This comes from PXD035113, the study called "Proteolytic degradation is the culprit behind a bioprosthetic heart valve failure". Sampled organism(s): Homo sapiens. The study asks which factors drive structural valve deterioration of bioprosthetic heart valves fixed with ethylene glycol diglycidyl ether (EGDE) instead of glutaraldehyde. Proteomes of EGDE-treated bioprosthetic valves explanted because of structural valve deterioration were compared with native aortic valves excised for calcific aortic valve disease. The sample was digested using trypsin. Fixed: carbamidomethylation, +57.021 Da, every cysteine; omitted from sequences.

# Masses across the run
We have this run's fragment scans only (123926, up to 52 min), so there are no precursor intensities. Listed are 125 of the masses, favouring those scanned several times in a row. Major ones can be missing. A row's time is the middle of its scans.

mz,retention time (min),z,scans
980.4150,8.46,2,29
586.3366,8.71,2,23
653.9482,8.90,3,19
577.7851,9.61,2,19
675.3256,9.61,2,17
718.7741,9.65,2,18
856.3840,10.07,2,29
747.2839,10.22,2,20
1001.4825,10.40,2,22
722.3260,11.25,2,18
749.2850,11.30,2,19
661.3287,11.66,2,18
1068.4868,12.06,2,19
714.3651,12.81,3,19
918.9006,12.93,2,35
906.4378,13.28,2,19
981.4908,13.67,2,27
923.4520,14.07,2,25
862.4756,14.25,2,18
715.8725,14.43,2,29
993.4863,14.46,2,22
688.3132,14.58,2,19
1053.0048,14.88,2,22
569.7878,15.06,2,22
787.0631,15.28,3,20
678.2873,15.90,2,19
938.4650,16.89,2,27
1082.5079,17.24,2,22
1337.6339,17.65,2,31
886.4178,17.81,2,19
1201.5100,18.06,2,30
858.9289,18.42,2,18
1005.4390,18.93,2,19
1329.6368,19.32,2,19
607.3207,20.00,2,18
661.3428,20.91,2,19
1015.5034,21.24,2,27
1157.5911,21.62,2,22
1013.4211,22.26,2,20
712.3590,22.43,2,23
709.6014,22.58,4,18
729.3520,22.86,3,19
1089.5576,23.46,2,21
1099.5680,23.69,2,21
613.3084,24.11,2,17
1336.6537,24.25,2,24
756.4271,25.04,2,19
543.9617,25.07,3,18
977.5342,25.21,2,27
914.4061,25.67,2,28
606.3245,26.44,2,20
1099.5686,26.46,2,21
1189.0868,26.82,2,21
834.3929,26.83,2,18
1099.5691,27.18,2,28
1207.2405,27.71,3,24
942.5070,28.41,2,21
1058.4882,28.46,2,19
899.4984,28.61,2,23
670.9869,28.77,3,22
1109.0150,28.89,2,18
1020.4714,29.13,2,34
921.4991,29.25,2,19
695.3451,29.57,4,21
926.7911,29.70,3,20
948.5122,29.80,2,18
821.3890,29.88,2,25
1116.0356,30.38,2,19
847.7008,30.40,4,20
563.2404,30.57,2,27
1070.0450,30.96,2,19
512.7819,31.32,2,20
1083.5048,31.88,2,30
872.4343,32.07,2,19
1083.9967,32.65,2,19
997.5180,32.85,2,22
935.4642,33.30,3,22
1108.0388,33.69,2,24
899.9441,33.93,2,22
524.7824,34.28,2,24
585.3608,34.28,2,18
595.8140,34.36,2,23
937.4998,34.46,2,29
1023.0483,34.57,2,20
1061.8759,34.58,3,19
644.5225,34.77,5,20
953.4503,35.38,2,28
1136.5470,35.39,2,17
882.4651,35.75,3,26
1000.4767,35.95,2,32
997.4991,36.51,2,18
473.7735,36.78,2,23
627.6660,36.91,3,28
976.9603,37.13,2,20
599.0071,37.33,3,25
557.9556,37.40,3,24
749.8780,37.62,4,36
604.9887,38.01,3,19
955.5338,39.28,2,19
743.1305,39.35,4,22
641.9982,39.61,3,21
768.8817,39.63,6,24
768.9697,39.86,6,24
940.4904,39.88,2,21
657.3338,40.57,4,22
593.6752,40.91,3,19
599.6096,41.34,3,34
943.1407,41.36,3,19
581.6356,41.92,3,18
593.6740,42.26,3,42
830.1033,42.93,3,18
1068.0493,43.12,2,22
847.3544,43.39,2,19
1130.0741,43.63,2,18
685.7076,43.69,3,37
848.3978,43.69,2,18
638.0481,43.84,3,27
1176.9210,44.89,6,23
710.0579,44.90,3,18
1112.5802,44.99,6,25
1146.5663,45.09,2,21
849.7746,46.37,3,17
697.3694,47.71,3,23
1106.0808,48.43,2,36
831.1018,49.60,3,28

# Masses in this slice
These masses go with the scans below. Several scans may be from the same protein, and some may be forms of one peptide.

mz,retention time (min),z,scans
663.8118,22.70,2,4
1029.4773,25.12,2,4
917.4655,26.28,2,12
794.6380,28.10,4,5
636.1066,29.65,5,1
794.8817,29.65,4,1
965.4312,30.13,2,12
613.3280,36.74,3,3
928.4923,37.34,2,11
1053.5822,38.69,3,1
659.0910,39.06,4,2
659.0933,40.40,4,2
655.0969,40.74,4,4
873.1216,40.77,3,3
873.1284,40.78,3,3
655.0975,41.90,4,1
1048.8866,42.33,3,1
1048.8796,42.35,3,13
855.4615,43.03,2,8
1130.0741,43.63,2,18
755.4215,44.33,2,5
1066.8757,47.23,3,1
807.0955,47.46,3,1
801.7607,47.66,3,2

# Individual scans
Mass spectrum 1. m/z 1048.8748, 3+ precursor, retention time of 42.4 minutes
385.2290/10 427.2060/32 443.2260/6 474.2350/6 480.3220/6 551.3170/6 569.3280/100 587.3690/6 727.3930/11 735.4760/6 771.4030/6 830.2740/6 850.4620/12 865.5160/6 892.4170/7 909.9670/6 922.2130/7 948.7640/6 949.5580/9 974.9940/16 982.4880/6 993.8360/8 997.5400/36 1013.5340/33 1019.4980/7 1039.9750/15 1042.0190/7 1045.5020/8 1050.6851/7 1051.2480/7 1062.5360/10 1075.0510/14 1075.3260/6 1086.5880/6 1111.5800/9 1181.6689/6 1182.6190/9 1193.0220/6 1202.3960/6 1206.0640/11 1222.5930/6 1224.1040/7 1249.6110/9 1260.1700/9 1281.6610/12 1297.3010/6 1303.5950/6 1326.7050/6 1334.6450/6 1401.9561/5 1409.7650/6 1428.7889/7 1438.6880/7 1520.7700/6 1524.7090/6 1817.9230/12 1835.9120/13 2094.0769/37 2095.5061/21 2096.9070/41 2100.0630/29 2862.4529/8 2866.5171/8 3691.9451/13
Match: unidentified

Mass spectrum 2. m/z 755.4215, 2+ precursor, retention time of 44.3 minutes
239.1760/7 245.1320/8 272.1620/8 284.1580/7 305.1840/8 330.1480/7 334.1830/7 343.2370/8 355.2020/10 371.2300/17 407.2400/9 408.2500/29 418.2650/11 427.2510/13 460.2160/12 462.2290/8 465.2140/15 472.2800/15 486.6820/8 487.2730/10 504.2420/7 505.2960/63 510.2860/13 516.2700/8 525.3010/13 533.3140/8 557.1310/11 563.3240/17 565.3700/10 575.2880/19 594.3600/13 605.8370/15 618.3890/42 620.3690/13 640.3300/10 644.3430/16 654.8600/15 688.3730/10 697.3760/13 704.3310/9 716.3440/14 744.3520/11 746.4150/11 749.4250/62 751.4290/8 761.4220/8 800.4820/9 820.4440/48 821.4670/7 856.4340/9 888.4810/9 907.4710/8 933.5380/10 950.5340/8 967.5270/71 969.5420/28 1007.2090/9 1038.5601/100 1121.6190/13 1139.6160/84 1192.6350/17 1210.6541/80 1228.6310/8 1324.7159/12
Match: VSIATAFAMLSLGTK
Match probability: 99%
Source protein: Alpha-1-antitrypsin (SERPINA1, P01009)
Fragment annotation:
305.1840 → y3 +GTK
418.2650 → y4 +L
505.2960 → y5 +S
618.3890 → y6 +L
749.4250 → y7 +M
820.4440 → y8 +A
967.5270 → y9 +F
1038.5601 → y10 +A
1139.6160 → y11 +T
1210.6541 → y12 +A
605.8370 → y12^2+
371.2300 → b4
472.2800 → b5 +T
761.4220 → b8 +AFA
1121.6190 → y11-18
1192.6350 → y12-18
697.3760 → y14-17^2+
525.3010 → b6-18
343.2370 → a4
746.4150 → parent-18^2+
245.1320 → internal ML
272.1620 → internal SIA

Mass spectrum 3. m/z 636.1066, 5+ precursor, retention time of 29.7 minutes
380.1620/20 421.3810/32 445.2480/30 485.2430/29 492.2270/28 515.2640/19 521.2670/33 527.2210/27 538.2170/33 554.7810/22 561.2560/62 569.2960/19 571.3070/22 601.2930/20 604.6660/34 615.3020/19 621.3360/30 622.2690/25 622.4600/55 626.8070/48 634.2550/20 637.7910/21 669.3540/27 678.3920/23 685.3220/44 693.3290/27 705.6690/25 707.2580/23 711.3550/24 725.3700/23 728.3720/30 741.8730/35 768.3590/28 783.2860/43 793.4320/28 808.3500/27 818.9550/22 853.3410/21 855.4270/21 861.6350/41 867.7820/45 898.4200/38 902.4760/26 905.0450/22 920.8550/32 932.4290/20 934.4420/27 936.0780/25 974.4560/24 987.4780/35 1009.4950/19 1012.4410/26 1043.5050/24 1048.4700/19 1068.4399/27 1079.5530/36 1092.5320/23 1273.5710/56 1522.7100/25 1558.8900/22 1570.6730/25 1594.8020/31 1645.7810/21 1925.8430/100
Match: unidentified

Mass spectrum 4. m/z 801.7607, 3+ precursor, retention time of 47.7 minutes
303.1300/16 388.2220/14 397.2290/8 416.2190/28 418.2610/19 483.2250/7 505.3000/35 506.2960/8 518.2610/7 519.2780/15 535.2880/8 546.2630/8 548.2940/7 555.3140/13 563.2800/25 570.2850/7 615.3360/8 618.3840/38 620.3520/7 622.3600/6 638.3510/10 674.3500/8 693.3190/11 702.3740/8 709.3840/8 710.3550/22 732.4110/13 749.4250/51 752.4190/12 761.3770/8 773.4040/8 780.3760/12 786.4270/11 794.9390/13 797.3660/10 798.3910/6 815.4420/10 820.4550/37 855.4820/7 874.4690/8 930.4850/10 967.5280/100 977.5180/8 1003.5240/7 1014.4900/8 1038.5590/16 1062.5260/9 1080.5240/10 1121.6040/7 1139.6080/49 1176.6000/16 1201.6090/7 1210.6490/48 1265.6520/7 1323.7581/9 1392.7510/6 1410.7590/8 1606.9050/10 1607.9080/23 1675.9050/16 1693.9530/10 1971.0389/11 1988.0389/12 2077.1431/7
Compared with scan 2, this peptide measures about 893.43 Da heavier. Recurring here: that scan's y5, y6, y7, y8, y9, y10, y11 and y12.
Match: STNIFFSPVSIATAFAMLSLGTK
Match probability: 99%
Source protein: Alpha-1-antitrypsin (SERPINA1, P01009)
Fragment annotation:
418.2610 → y4
505.3000 → y5 +S
618.3840 → y6 +L
749.4250 → y7 +M
820.4550 → y8 +A
967.5280 → y9 +F
1038.5590 → y10 +A
1139.6080 → y11 +T
1210.6490 → y12 +A
1323.7581 → y13 +I
1410.7590 → y14 +S
1606.9050 → y16 +PV
1693.9530 → y17 +S
1988.0389 → y19 +FF
303.1300 → b3 +STN
416.2190 → b4 +I
563.2800 → b5 +F
710.3550 → b6 +F
1080.5240 → b10
1121.6040 → y11-18
1392.7510 → y14-18
794.9390 → y16-18^2+
1675.9050 → y17-18
1971.0389 → y19-17
546.2630 → b5-17
693.3190 → b6-17
1062.5260 → b10-18
1176.6000 → b11-17
388.2220 → a4
535.2880 → a5

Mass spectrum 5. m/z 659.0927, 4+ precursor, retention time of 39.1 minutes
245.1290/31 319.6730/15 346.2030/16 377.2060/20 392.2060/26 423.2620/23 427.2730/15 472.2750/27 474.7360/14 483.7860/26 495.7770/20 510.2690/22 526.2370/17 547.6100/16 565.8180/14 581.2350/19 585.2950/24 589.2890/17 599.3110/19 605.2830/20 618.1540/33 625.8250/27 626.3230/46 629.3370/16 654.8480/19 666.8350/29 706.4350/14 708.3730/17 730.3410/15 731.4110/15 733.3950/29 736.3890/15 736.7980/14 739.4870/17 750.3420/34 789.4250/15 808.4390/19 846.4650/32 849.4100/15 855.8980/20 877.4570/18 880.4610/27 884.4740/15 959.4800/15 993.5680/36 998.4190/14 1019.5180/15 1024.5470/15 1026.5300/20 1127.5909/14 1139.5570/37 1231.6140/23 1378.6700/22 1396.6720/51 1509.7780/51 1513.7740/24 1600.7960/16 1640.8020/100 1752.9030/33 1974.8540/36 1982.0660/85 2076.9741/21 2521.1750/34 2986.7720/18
Match: FNKPFVFLMIEQN(+0.98)TKSPLFM(+15.99)GK
Match probability: 70%
Could also be: FNKPFVFLMIEQN(+0.98)TKSP(+15.99)LFMGK - 10%
The site of the modification is ambiguous.
Source protein: Alpha-1-antitrypsin (SERPINA1, P01009)
Fragment annotation (top candidate):
708.3730 → y6
1024.5470 → y9 +TKS
1139.5570 → y10 +N(+0.98)
1396.6720 → y12 +EQ
1509.7780 → y13 +I
1640.8020 → y14 +M
547.6100 → y14^3+
877.4570 → y15^2+ +L
585.2950 → y15^3+
733.3950 → b6
880.4610 → b7 +F
993.5680 → b8 +L
731.4110 → y7-64
1378.6700 → y12-18
654.8480 → parent-17^4+

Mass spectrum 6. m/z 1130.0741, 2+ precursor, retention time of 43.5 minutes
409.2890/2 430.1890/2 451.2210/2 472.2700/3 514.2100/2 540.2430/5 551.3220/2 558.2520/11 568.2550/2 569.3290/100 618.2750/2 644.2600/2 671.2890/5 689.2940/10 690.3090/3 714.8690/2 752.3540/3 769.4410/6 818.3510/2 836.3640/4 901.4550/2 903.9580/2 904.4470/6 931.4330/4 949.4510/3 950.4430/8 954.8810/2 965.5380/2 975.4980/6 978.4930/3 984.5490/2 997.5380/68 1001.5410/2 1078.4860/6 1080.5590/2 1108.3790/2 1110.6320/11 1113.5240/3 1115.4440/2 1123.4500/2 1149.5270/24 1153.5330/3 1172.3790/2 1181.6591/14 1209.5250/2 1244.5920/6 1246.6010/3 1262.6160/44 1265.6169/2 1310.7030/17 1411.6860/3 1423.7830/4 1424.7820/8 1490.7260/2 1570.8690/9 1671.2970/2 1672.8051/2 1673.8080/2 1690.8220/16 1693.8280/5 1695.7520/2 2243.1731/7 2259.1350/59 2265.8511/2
Match: GTEAAGAMFLEAIPMSIPPEVK
Match probability: 99%
Source protein: Alpha-1-antitrypsin (SERPINA1, P01009)
Fragment annotation:
472.2700 → y4
569.3290 → y5 +P
769.4410 → y7 +SI
997.5380 → y9 +PM
1110.6320 → y10 +I
1181.6591 → y11 +A
1310.7030 → y12 +E
1423.7830 → y13 +L
1570.8690 → y14 +F
430.1890 → b5
558.2520 → b7 +GA
689.2940 → b8 +M
836.3640 → b9 +F
949.4510 → b10 +L
1078.4860 → b11 +E
1149.5270 → b12 +A
1262.6160 → b13 +I
1490.7260 → b15 +PM
1690.8220 → b17 +SI
551.3220 → y5-18
540.2430 → b7-18
671.2890 → b8-18
818.3510 → b9-18
931.4330 → b10-18
1244.5920 → b13-18
1672.8051 → b17-18
2259.1350 → parent
1673.8080 → b17-18 isotope

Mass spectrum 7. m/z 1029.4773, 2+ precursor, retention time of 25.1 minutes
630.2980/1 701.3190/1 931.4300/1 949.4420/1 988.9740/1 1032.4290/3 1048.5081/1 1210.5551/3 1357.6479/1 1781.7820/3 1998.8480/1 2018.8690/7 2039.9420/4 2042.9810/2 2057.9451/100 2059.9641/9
Match: LYHSEAFTVNFGDTEEAK
Match probability: 90%
Source protein: Alpha-1-antitrypsin (SERPINA1, P01009)
Fragment annotation:
1210.5551 → y11
1357.6479 → y12 +F
1781.7820 → y16
630.2980 → b5
701.3190 → b6 +A
949.4420 → b8 +FT
1048.5081 → b9 +V
931.4300 → b8-18
2057.9451 → parent

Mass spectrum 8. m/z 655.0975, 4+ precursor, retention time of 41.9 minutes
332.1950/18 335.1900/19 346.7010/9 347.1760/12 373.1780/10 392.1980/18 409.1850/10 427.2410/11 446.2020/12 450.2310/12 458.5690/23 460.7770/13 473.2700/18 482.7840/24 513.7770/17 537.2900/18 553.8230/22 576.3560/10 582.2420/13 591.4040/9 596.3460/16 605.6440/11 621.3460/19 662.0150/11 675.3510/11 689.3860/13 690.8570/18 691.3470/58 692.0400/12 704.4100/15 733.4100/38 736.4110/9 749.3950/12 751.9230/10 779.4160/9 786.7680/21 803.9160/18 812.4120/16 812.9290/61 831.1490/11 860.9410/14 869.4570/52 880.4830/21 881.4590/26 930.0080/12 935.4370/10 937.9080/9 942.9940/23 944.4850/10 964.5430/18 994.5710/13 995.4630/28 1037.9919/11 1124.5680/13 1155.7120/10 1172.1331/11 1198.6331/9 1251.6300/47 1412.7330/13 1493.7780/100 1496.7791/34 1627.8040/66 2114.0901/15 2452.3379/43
Match: FNKPFVFLMIEQN(+0.98)TKSPLFMGK
Match probability: 60%
Could also be: FNKPFVFLMIEQ(+0.98)NTKSPLFMGK - 25%
The site of the modification is ambiguous.
Source protein: Alpha-1-antitrypsin (SERPINA1, P01009)
Fragment annotation (top candidate):
346.7010 → y6^2+
779.4160 → y7 +S
1251.6300 → y11
690.8570 → y12^2+ +E
1493.7780 → y13 +I
812.9290 → y14^2+ +M
869.4570 → y15^2+ +L
942.9940 → y16^2+ +F
662.0150 → y17^3+ +V
733.4100 → b6
880.4830 → b7 +F
675.3510 → y6-17
803.9160 → y14-18^2+
860.9410 → y15-17^2+
2114.0901 → y18-17
2452.3379 → y21-18
1198.6331 → b20-18^2+

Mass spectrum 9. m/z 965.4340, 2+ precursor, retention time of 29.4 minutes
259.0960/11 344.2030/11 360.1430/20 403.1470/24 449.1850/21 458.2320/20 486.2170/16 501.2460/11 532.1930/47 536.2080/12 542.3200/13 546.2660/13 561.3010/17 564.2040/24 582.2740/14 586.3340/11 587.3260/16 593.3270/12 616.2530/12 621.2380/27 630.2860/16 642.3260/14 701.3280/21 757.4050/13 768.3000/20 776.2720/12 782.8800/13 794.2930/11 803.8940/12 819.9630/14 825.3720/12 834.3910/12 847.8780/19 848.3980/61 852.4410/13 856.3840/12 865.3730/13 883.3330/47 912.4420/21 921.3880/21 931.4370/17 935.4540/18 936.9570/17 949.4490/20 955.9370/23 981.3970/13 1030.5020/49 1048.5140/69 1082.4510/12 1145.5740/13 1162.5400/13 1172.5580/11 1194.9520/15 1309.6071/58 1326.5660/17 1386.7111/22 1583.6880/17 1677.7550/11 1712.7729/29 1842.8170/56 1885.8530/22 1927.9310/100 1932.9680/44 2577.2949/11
Compared with scan 7, the neutral mass is about 128.09 Da lighter. Shared peaks include scan 7's b5, b6, b8 and b9. Moved by the same mass: that scan's y11 to 1082.4510 (y10 here).
Match: LYHSEAFTVNFGDTEEA
Match probability: 99%
Source protein: Alpha-1-antitrypsin (SERPINA1, P01009)
Fragment annotation:
449.1850 → y4
564.2040 → y5 +D
621.2380 → y6 +G
768.3000 → y7 +F
981.3970 → y9 +VN
1082.4510 → y10 +T
501.2460 → b4
630.2860 → b5 +E
701.3280 → b6 +A
848.3980 → b7 +F
949.4490 → b8 +T
1048.5140 → b9 +V
1162.5400 → b10 +N
1309.6071 → b11 +F
856.3840 → b15^2+
931.4370 → b8-18
1030.5020 → b9-18
847.8780 → b15-17^2+
403.1470 → internal GDTE

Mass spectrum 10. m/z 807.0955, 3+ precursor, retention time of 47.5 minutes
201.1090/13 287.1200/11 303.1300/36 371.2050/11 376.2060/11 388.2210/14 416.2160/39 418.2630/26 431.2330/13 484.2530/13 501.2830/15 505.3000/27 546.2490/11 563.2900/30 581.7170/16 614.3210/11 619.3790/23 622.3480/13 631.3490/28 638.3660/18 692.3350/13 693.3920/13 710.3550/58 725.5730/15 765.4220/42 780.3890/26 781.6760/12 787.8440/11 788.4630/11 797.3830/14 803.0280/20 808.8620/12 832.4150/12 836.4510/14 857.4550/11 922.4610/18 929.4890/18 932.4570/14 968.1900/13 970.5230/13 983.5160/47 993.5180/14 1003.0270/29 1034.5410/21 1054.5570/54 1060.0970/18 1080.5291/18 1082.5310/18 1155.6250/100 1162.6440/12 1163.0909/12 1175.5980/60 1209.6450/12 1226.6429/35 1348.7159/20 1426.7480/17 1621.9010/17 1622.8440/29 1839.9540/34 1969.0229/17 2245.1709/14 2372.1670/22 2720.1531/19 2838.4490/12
Compared with scan 4, this peptide measures about 16.00 Da heavier. Recurring here: scan 4's b3, b4, b5, b6, b10, y4 and y5. Moved by the same mass: scan 4's y7 to 765.4220, y8 to 836.4510, y9 to 983.5160, y10 to 1054.5570, y11 to 1155.6250.
Match: STNIFFSPVSIATAFAM(+15.99)LSLGTK
Match probability: 99%
Source protein: Alpha-1-antitrypsin (SERPINA1, P01009)
Fragment annotation:
418.2630 → y4
505.3000 → y5 +S
765.4220 → y7 +M(+15.99)L
836.4510 → y8 +A
983.5160 → y9 +F
1054.5570 → y10 +A
1155.6250 → y11 +T
1226.6429 → y12 +A
1426.7480 → y14 +SI
303.1300 → b3 +STN
416.2160 → b4 +I
563.2900 → b5 +F
710.3550 → b6 +F
797.3830 → b7 +S
993.5180 → b9 +PV
1080.5291 → b10 +S
1162.6440 → y12-64
1839.9540 → y18-17
546.2490 → b5-17
692.3350 → b6-18
1175.5980 → b11-18
388.2210 → a4

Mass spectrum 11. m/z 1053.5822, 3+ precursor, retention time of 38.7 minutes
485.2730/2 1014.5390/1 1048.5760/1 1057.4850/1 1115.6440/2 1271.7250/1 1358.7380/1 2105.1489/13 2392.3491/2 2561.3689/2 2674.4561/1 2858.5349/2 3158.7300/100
Match: SVLGQLGITKVFSNGADLSGVTEEAPLKLSK
Match probability: 60%
Source protein: Alpha-1-antitrypsin (SERPINA1, P01009), if the peptide is right
Fragment annotation:
1115.6440 → y10
1271.7250 → y12 +GV
1358.7380 → y13 +S
2561.3689 → y25
2674.4561 → y26 +L
485.2730 → b5
3158.7300 → parent

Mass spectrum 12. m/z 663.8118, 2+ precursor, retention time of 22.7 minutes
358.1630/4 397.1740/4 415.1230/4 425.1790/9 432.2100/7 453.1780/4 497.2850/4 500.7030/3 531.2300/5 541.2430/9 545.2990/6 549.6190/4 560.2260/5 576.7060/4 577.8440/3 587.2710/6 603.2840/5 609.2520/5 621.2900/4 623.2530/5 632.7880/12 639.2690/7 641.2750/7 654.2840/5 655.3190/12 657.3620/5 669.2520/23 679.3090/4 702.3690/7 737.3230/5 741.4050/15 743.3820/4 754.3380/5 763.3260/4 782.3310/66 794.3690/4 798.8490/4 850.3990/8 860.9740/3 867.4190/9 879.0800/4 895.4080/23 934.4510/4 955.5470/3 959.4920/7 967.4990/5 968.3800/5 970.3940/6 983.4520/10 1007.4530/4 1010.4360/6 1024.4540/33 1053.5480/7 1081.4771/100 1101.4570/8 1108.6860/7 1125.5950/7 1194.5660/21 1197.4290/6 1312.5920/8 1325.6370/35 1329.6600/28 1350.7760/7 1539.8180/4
Match: ADTHDEILEGLN
Match probability: 99%
Source protein: Alpha-1-antitrypsin (SERPINA1, P01009)
Fragment annotation:
432.2100 → y4
545.2990 → y5 +L
425.1790 → b4
669.2520 → b6 +DE
782.3310 → b7 +I
895.4080 → b8 +L
1024.4540 → b9 +E
1081.4771 → b10 +G
541.2430 → b10^2+
1194.5660 → b11 +L
754.3380 → a7
867.4190 → a8
358.1630 → internal DEI

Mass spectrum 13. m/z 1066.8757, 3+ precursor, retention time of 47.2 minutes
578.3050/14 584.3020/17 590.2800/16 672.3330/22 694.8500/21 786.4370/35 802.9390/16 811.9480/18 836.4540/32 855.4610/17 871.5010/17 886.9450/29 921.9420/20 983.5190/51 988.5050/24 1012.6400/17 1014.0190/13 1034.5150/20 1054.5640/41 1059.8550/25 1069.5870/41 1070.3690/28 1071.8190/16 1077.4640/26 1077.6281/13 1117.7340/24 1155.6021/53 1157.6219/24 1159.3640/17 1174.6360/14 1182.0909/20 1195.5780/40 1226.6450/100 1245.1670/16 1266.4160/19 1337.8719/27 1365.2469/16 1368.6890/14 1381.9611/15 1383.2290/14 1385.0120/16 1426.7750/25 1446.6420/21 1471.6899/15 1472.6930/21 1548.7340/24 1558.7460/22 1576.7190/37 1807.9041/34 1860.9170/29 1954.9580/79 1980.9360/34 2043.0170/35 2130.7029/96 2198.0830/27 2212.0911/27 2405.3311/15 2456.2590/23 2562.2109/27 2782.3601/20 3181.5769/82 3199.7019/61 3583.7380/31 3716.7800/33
Match: QLAHQSNSTN(+0.98)IFFSPVSIATAFAM(+15.99)LSLGTK
Match probability: 40%
Could also be: QLAHQSN(+0.98)STNIFFSPVSIATAFAM(+15.99)LSLGTK - 40%
The site of the modification is ambiguous.
Source protein: Alpha-1-antitrypsin (SERPINA1, P01009)
Fragment annotation (top candidate):
836.4540 → y8
983.5190 → y9 +F
1054.5640 → y10 +A
1155.6021 → y11 +T
1226.6450 → y12 +A
1426.7750 → y14 +SI
811.9480 → y16^2+ +PV
855.4610 → y17^2+ +S
578.3050 → b5
1195.5780 → b11
1576.7190 → b14 +FFS
886.9450 → b16^2+ +PV
1182.0909 → b22^2+
802.9390 → y16-18^2+
1471.6899 → b13-18
1472.6930 → b13-17
1558.7460 → b14-18
921.9420 → b17-17^2+
1954.9580 → b18-18
2198.0830 → b21-18

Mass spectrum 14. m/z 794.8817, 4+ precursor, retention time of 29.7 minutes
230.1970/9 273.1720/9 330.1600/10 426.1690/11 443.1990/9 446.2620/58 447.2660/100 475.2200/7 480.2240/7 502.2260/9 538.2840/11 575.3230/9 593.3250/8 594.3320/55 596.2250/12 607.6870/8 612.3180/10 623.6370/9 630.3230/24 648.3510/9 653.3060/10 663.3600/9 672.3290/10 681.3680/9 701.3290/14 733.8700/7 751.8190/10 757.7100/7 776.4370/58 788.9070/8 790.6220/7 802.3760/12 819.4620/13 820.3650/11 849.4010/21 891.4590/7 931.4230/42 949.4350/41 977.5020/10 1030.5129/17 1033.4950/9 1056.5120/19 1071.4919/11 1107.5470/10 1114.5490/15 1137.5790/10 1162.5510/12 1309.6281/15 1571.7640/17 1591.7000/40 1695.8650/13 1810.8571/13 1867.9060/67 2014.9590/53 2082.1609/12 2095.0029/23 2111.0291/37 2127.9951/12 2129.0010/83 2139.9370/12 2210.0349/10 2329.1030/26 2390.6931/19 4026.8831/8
Relative to scan 7, this peptide measures about 1118.56 Da heavier. Shared peaks include that scan's b6 and b8. Moved by the same mass: scan 7's y11 to 2329.1030 (y20 here).
Match: LYHSEAFTVNFGDTEEAKKQIN(+0.98)DYVEK
Match probability: 65%
Could also be: LYHSEAFTVNFGDTEEAKKQ(+0.98)INDYVEK - 25%
The site of the modification is ambiguous.
Source protein: Alpha-1-antitrypsin (SERPINA1, P01009)
Fragment annotation (top candidate):
538.2840 → y4
653.3060 → y5 +D
1137.5790 → y9
1695.8650 → y14
1810.8571 → y15 +D
1867.9060 → y16 +G
2014.9590 → y17 +F
672.3290 → y17^3+
2129.0010 → y18 +N
1114.5490 → y19^2+ +V
2329.1030 → y20 +T
701.3290 → b6
949.4350 → b8 +FT
475.2200 → b8^2+
1162.5510 → b10 +VN
1309.6281 → b11 +F
788.9070 → y13-18^2+
2111.0291 → y18-18
1056.5120 → y18-17^2+
2210.0349 → y19-18
931.4230 → b8-18
1030.5129 → b9-18
790.6220 → parent-17^4+

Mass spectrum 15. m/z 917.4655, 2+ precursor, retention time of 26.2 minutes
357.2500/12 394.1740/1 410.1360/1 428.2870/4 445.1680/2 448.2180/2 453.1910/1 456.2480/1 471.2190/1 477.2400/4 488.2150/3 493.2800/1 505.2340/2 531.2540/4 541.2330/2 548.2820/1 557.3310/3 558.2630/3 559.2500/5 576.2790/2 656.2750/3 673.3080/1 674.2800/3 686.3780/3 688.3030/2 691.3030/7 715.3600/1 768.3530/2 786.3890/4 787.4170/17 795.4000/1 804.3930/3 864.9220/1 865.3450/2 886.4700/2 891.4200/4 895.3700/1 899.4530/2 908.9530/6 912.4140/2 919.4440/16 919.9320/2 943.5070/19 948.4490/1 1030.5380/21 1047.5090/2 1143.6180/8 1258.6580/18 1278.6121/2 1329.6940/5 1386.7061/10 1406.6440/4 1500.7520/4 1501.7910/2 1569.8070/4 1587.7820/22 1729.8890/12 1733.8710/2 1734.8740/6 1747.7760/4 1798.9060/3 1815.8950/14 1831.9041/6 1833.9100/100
Match: VFSNGADLSGVTEEAPLK
Match probability: 99%
Source protein: Alpha-1-antitrypsin (SERPINA1, P01009)
Fragment annotation:
357.2500 → y3 +PLK
428.2870 → y4 +A
557.3310 → y5 +E
686.3780 → y6 +E
787.4170 → y7 +T
943.5070 → y9 +GV
1030.5380 → y10 +S
1143.6180 → y11 +L
1258.6580 → y12 +D
1329.6940 → y13 +A
1386.7061 → y14 +G
1500.7520 → y15 +N
1587.7820 → y16 +S
1734.8740 → y17 +F
448.2180 → b4
505.2340 → b5 +G
576.2790 → b6 +A
691.3030 → b7 +D
804.3930 → b8 +L
891.4200 → b9 +S
948.4490 → b10 +G
1047.5090 → b11 +V
1406.6440 → b14 +TEE
488.2150 → b5-17
558.2630 → b6-18
559.2500 → b6-17
674.2800 → b7-17
786.3890 → b8-18
548.2820 → a6
908.9530 → parent-17^2+
1833.9100 → parent

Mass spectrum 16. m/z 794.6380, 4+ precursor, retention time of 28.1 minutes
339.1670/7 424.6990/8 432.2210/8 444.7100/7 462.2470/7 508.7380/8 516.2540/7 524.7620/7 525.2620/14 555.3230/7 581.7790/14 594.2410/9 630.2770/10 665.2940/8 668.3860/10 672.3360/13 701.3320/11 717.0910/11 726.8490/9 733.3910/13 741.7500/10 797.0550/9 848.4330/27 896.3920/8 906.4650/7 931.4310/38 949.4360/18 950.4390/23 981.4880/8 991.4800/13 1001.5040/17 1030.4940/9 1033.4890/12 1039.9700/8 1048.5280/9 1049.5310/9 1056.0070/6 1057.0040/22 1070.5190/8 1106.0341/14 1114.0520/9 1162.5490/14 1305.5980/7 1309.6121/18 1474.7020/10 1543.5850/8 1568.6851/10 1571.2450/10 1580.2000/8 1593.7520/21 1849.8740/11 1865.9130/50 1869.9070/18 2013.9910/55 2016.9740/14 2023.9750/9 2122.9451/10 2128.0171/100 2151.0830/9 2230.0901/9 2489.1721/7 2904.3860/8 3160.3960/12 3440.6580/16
Against scan 7, this peptide measures about 1117.58 Da heavier. Recurring here: that scan's b6, b8 and b9.
Match: LYHSEAFTVNFGDTEEAKKQINDYVEK
Match probability: 90%
Source protein: Alpha-1-antitrypsin (SERPINA1, P01009)
Fragment annotation:
2013.9910 → y17
2128.0171 → y18 +N
1114.0520 → y19^2+ +V
630.2770 → b5
701.3320 → b6 +A
424.6990 → b7^2+ +F
949.4360 → b8 +T
1048.5280 → b9 +V
524.7620 → b9^2+
1162.5490 → b10 +N
581.7790 → b10^2+
1309.6121 → b11 +F
991.4800 → y8-17
1849.8740 → y16-17
1056.0070 → y18-17^2+
931.4310 → b8-18
1030.4940 → b9-18
1049.5310 → b9 isotope

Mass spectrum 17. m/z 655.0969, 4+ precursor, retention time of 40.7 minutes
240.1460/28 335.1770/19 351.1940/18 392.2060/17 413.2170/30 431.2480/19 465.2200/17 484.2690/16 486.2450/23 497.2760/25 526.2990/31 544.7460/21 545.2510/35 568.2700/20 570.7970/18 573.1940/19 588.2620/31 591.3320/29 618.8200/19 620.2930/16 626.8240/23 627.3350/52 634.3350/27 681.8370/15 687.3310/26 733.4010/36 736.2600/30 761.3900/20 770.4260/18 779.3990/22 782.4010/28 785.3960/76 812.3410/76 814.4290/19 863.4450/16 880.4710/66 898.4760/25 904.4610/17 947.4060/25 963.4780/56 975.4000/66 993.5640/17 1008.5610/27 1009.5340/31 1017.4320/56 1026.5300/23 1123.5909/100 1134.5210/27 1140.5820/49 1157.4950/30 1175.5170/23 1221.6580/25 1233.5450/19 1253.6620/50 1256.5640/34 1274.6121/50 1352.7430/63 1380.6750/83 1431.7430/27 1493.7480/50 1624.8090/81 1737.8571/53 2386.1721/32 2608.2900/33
Match: FNKPFVFLMIEQN(+0.98)TKSPLFMGK
Match probability: 90%
Source protein: Alpha-1-antitrypsin (SERPINA1, P01009)
Fragment annotation:
335.1770 → y3 +MGK
779.3990 → y7
1008.5610 → y9 +TK
1123.5909 → y10 +N(+0.98)
1380.6750 → y12 +EQ
1493.7480 → y13 +I
1624.8090 → y14 +M
1737.8571 → y15 +L
634.3350 → b5
733.4010 → b6 +V
880.4710 → b7 +F
993.5640 → b8 +L
497.2760 → b8^2+
963.4780 → b16^2+
465.2200 → y4-17
761.3900 → y7-18
681.8370 → y12-18^2+
863.4450 → b7-17

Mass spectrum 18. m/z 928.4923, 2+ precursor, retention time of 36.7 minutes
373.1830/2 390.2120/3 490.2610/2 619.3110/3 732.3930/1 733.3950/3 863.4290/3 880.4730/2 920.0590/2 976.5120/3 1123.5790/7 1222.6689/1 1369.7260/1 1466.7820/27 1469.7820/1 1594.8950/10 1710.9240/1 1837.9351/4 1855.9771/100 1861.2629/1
Relative to scan 17, this peptide measures about 761.39 Da lighter. The peaks in common include that scan's b6 and b7. Moved by the same mass: scan 17's y14 to 863.4290 (y7 here).
Match: FNKPFVFLMIEQNTK
Match probability: 99%
Source protein: Alpha-1-antitrypsin (SERPINA1, P01009)
Fragment annotation:
490.2610 → y4
619.3110 → y5 +E
732.3930 → y6 +I
863.4290 → y7 +M
976.5120 → y8 +L
1123.5790 → y9 +F
1222.6689 → y10 +V
1369.7260 → y11 +F
1466.7820 → y12 +P
1594.8950 → y13 +K
390.2120 → b3 +FNK
733.3950 → b6 +PFV
880.4730 → b7 +F
373.1830 → b3-17
1855.9771 → parent

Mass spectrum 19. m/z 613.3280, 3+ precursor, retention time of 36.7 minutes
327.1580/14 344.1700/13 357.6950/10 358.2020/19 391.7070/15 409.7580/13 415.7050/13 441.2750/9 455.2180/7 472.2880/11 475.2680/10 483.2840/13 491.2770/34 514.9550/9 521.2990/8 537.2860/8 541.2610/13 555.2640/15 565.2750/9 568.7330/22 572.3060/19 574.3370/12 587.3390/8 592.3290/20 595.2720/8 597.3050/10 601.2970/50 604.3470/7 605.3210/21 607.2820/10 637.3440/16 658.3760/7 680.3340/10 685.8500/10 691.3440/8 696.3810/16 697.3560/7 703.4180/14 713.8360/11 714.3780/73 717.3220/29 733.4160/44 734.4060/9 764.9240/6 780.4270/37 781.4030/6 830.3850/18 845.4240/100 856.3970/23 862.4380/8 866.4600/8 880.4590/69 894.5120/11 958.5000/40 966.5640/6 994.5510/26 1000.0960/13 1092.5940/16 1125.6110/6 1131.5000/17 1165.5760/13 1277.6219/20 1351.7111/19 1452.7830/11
Match: FNKPFVFLMIEQNT(-18.01)K
Match probability: 35%
Could also be: FNKPFVFLMIE(-18.01)QNTK - 5%
The site of the modification is ambiguous.
Source protein: Alpha-1-antitrypsin (SERPINA1, P01009), if the peptide is right
Fragment annotation (top candidate):
601.2970 → y5
714.3780 → y6 +I
357.6950 → y6^2+
845.4240 → y7 +M
958.5000 → y8 +L
1351.7111 → y11 +FVF
733.4160 → b6
880.4590 → b7 +F
455.2180 → y4-17
696.3810 → y6-18
697.3560 → y6-17
780.4270 → y13-17^2+
358.2020 → b6-18^2+
604.3470 → internal PFVFL

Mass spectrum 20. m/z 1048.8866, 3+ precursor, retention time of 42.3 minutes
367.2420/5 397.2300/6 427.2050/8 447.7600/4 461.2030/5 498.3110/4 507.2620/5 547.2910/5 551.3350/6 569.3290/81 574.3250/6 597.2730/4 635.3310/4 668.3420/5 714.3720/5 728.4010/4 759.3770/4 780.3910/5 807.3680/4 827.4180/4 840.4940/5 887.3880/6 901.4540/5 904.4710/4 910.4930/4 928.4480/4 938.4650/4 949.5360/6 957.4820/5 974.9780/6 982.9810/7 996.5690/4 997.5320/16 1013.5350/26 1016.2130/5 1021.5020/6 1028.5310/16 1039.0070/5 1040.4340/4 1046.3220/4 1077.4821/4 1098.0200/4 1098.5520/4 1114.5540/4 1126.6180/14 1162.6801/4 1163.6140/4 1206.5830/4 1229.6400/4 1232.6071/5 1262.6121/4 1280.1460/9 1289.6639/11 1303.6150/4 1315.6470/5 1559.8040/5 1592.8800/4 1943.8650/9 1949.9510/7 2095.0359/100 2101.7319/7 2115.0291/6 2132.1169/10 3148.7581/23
Match: AVLTIDEKGTEAAGAMFLEAIPM(+15.99)SIPPEVK
Match probability: 30%
Could also be: AVLTIDEKGTEAAGAMFLEAIP(+15.99)MSIPPEVK - 5%
The site of the modification is ambiguous.
Source protein: Alpha-1-antitrypsin (SERPINA1, P01009), if the peptide is right
Fragment annotation (top candidate):
569.3290 → y5
1013.5350 → y9
1126.6180 → y10 +I
714.3720 → b15^2+
949.5360 → y9-64
1315.6470 → y25-17^2+
910.4930 → b9-17
901.4540 → b18-17^2+
1280.1460 → b25-17^2+

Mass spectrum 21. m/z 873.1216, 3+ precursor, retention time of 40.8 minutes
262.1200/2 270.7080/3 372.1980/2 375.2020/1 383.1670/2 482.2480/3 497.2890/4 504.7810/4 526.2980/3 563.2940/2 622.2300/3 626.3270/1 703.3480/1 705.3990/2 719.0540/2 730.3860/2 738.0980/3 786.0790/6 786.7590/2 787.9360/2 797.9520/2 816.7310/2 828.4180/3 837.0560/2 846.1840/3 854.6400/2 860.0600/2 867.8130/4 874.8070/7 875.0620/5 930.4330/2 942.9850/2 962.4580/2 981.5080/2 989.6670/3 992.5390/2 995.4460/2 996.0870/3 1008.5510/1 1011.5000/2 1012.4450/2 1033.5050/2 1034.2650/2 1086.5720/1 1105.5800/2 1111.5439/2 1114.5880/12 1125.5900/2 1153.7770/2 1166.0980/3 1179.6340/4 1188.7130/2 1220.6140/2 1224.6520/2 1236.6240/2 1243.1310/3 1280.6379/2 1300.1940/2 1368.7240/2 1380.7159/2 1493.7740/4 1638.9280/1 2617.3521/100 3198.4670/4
Match: FNKPFVFLMIEQN(+0.98)TKSPLFMGK
Match probability: 75%
Could also be: FNKPFVFLMIEQ(+0.98)NTKSPLFMGK - 15%
The site of the modification is ambiguous.
Source protein: Alpha-1-antitrypsin (SERPINA1, P01009)
Fragment annotation (top candidate):
482.2480 → y4
1008.5510 → y9
504.7810 → y9^2+
626.3270 → y11^2+ +QN(+0.98)
1380.7159 → y12 +E
1493.7740 → y13 +I
942.9850 → y16^2+ +FLM
992.5390 → y17^2+ +V
1114.5880 → y19^2+ +PF
262.1200 → b2 +FN
497.2890 → b8^2+
1105.5800 → y10-18
372.1980 → b3-18

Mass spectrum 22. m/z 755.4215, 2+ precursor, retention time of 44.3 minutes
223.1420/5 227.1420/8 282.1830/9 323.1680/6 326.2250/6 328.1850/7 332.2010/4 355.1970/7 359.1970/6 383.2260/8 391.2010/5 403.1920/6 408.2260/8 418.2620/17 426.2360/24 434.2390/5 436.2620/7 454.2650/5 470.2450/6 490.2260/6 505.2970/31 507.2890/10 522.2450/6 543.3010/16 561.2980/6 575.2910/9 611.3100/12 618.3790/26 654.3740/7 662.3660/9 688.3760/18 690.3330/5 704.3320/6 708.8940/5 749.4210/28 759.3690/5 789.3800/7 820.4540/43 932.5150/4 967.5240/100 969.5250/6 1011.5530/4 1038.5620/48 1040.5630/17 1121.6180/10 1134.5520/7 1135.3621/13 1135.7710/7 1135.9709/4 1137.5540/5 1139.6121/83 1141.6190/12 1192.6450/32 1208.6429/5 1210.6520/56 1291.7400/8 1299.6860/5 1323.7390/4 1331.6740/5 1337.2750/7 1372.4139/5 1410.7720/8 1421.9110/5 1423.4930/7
Same precursor as scan 2 and at about the same time. The peaks in common include that scan's y5, y6, y7, y8, y9, y10, y11 and y12.
Match: VSIATAFAMLSLGTK
Match probability: 99%
Source protein: Alpha-1-antitrypsin (SERPINA1, P01009)
Fragment annotation:
418.2620 → y4
505.2970 → y5 +S
618.3790 → y6 +L
749.4210 → y7 +M
820.4540 → y8 +A
967.5240 → y9 +F
1038.5620 → y10 +A
1139.6121 → y11 +T
1210.6520 → y12 +A
1323.7390 → y13 +I
662.3660 → y13^2+
1410.7720 → y14 +S
1121.6180 → y11-18
561.2980 → y11-18^2+
1192.6450 → y12-18
282.1830 → b3-18
454.2650 → b5-18

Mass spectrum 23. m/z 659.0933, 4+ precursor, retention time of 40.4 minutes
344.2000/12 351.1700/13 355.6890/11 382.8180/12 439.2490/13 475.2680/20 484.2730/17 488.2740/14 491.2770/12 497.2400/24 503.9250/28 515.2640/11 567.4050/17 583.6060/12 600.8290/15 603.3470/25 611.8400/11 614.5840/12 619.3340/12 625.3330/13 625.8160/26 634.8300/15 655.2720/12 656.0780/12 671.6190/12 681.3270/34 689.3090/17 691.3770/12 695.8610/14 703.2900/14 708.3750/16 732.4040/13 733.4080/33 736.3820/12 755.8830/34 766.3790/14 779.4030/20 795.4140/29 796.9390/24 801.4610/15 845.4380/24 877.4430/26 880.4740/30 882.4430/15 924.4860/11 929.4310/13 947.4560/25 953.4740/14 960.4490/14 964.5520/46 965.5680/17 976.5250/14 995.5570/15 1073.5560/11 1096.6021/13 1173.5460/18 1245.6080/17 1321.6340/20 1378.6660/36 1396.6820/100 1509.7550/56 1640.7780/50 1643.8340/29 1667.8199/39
Relative to scan 17, the neutral mass is about 15.99 Da heavier. Shared peaks include scan 17's b6 and b7. Moved by the same mass: that scan's y3 to 351.1700, y12 to 1396.6820, y13 to 1509.7550, y14 to 1640.7780.
Match: FNKPFVFLMIEQN(+0.98)TKSPLFM(+15.99)GK
Match probability: 55%
Could also be: FNKPFVFLMIEQ(+0.98)NTKSPLFM(+15.99)GK - 30%
The site of the modification is ambiguous.
Source protein: Alpha-1-antitrypsin (SERPINA1, P01009)
Fragment annotation (top candidate):
351.1700 → y3 +M(+15.99)GK
708.3750 → y6 +PLF
795.4140 → y7 +S
1396.6820 → y12
1509.7550 → y13 +I
503.9250 → y13^3+
1640.7780 → y14 +M
877.4430 → y15^2+ +L
733.4080 → b6
880.4740 → b7 +F
619.3340 → b10^2+ +LMI
625.8160 → y11-17^2+
1378.6660 → y12-18
976.5250 → b8-17
488.2740 → b8-18^2+

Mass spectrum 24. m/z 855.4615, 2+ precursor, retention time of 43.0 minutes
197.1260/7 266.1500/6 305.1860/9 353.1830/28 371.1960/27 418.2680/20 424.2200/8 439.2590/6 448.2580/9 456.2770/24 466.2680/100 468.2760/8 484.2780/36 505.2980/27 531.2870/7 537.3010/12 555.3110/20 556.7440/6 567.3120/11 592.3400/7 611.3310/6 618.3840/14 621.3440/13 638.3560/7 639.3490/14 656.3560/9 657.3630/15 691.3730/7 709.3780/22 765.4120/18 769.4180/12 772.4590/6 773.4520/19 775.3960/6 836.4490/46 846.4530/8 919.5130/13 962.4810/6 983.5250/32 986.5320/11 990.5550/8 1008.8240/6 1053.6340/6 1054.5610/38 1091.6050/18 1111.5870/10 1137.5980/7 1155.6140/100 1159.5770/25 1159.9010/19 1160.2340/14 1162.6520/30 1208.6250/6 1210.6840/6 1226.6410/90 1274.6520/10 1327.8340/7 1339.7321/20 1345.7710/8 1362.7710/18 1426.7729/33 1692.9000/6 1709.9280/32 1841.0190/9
Compared with scan 10, the neutral mass is about 709.36 Da lighter. Shared peaks include scan 10's y5, y7, y8, y9, y10, y11, y12 and y14.
Match: SPVSIATAFAM(+15.99)LSLGTK
Match probability: 99%
Source protein: Alpha-1-antitrypsin (SERPINA1, P01009)
Fragment annotation:
305.1860 → y3 +GTK
418.2680 → y4 +L
505.2980 → y5 +S
618.3840 → y6 +L
765.4120 → y7 +M(+15.99)
836.4490 → y8 +A
983.5250 → y9 +F
1054.5610 → y10 +A
1155.6140 → y11 +T
1226.6410 → y12 +A
1339.7321 → y13 +I
1426.7729 → y14 +S
371.1960 → b4
484.2780 → b5 +I
555.3110 → b6 +A
656.3560 → b7 +T
772.4590 → y8-64
1091.6050 → y11-64
1137.5980 → y11-18
1162.6520 → y12-64
1208.6250 → y12-18
1362.7710 → y14-64
266.1500 → b3-18
353.1830 → b4-18
466.2680 → b5-18
537.3010 → b6-18
638.3560 → b7-18
709.3780 → b8-18
1274.6520 → b13-18
846.4530 → parent-18^2+
1709.9280 → parent

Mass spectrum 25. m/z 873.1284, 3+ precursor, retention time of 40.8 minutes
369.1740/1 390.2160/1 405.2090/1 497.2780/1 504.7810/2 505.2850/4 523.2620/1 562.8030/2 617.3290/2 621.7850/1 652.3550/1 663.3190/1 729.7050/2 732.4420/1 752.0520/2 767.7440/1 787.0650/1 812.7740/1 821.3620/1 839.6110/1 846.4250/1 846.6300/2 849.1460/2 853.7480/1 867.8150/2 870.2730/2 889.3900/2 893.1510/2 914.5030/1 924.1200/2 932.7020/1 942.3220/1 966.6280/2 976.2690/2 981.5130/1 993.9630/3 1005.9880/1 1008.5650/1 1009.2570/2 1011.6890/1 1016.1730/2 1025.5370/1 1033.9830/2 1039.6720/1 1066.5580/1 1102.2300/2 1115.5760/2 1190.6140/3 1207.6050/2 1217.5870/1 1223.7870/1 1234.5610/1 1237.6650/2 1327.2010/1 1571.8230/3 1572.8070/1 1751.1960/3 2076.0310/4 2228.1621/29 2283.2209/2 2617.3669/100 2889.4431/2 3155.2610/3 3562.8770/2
Match: no confident match

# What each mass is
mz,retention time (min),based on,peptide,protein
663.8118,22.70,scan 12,ADTHDEILEGLN,SERPINA1
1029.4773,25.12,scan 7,LYHSEAFTVNFGDTEEAK,SERPINA1
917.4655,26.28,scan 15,VFSNGADLSGVTEEAPLK,SERPINA1
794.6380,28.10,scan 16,LYHSEAFTVNFGDTEEAKKQINDYVEK,SERPINA1
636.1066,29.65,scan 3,unknown,-
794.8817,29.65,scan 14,LYHSEAFTVNFGDTEEAKKQIN(+0.98)DYVEK (site uncertain),SERPINA1
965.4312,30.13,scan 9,LYHSEAFTVNFGDTEEA,SERPINA1
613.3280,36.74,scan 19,FNKPFVFLMIEQNT(-18.01)K (only a guess),"SERPINA1, if the peptide is right"
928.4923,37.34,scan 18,FNKPFVFLMIEQNTK,SERPINA1
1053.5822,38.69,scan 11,SVLGQLGITKVFSNGADLSGVTEEAPLKLSK (uncertain),"SERPINA1, if the peptide is right"
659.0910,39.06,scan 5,FNKPFVFLMIEQN(+0.98)TKSPLFM(+15.99)GK (site uncertain),SERPINA1
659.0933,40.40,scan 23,FNKPFVFLMIEQN(+0.98)TKSPLFM(+15.99)GK (site uncertain),SERPINA1
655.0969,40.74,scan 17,FNKPFVFLMIEQN(+0.98)TKSPLFMGK,SERPINA1
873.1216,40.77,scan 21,FNKPFVFLMIEQN(+0.98)TKSPLFMGK (site uncertain),SERPINA1
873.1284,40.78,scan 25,unknown,-
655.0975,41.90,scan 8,FNKPFVFLMIEQN(+0.98)TKSPLFMGK (site uncertain),SERPINA1
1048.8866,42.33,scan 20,AVLTIDEKGTEAAGAMFLEAIPM(+15.99)SIPPEVK (only a guess),"SERPINA1, if the peptide is right"
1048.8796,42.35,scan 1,unknown,-
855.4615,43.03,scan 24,SPVSIATAFAM(+15.99)LSLGTK,SERPINA1
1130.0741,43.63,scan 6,GTEAAGAMFLEAIPMSIPPEVK,SERPINA1
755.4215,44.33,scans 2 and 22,VSIATAFAMLSLGTK,SERPINA1
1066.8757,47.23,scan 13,QLAHQSNSTN(+0.98)IFFSPVSIATAFAM(+15.99)LSLGTK (site uncertain),SERPINA1
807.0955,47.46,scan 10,STNIFFSPVSIATAFAM(+15.99)LSLGTK,SERPINA1
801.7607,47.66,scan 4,STNIFFSPVSIATAFAMLSLGTK,SERPINA1

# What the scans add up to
- Scans 2, 4, 5, 6, 7, 8, 9, 10, 12, 13, 14, 15, 16, 17, 18, 21, 22, 23 and 24: 12 peptides of Alpha-1-antitrypsin (SERPINA1, P01009). These scans cover residues 64-105, 161-187, 335-352 and 368-411 of its 418 residues. Scans 11, 19 and 20 may belong here too.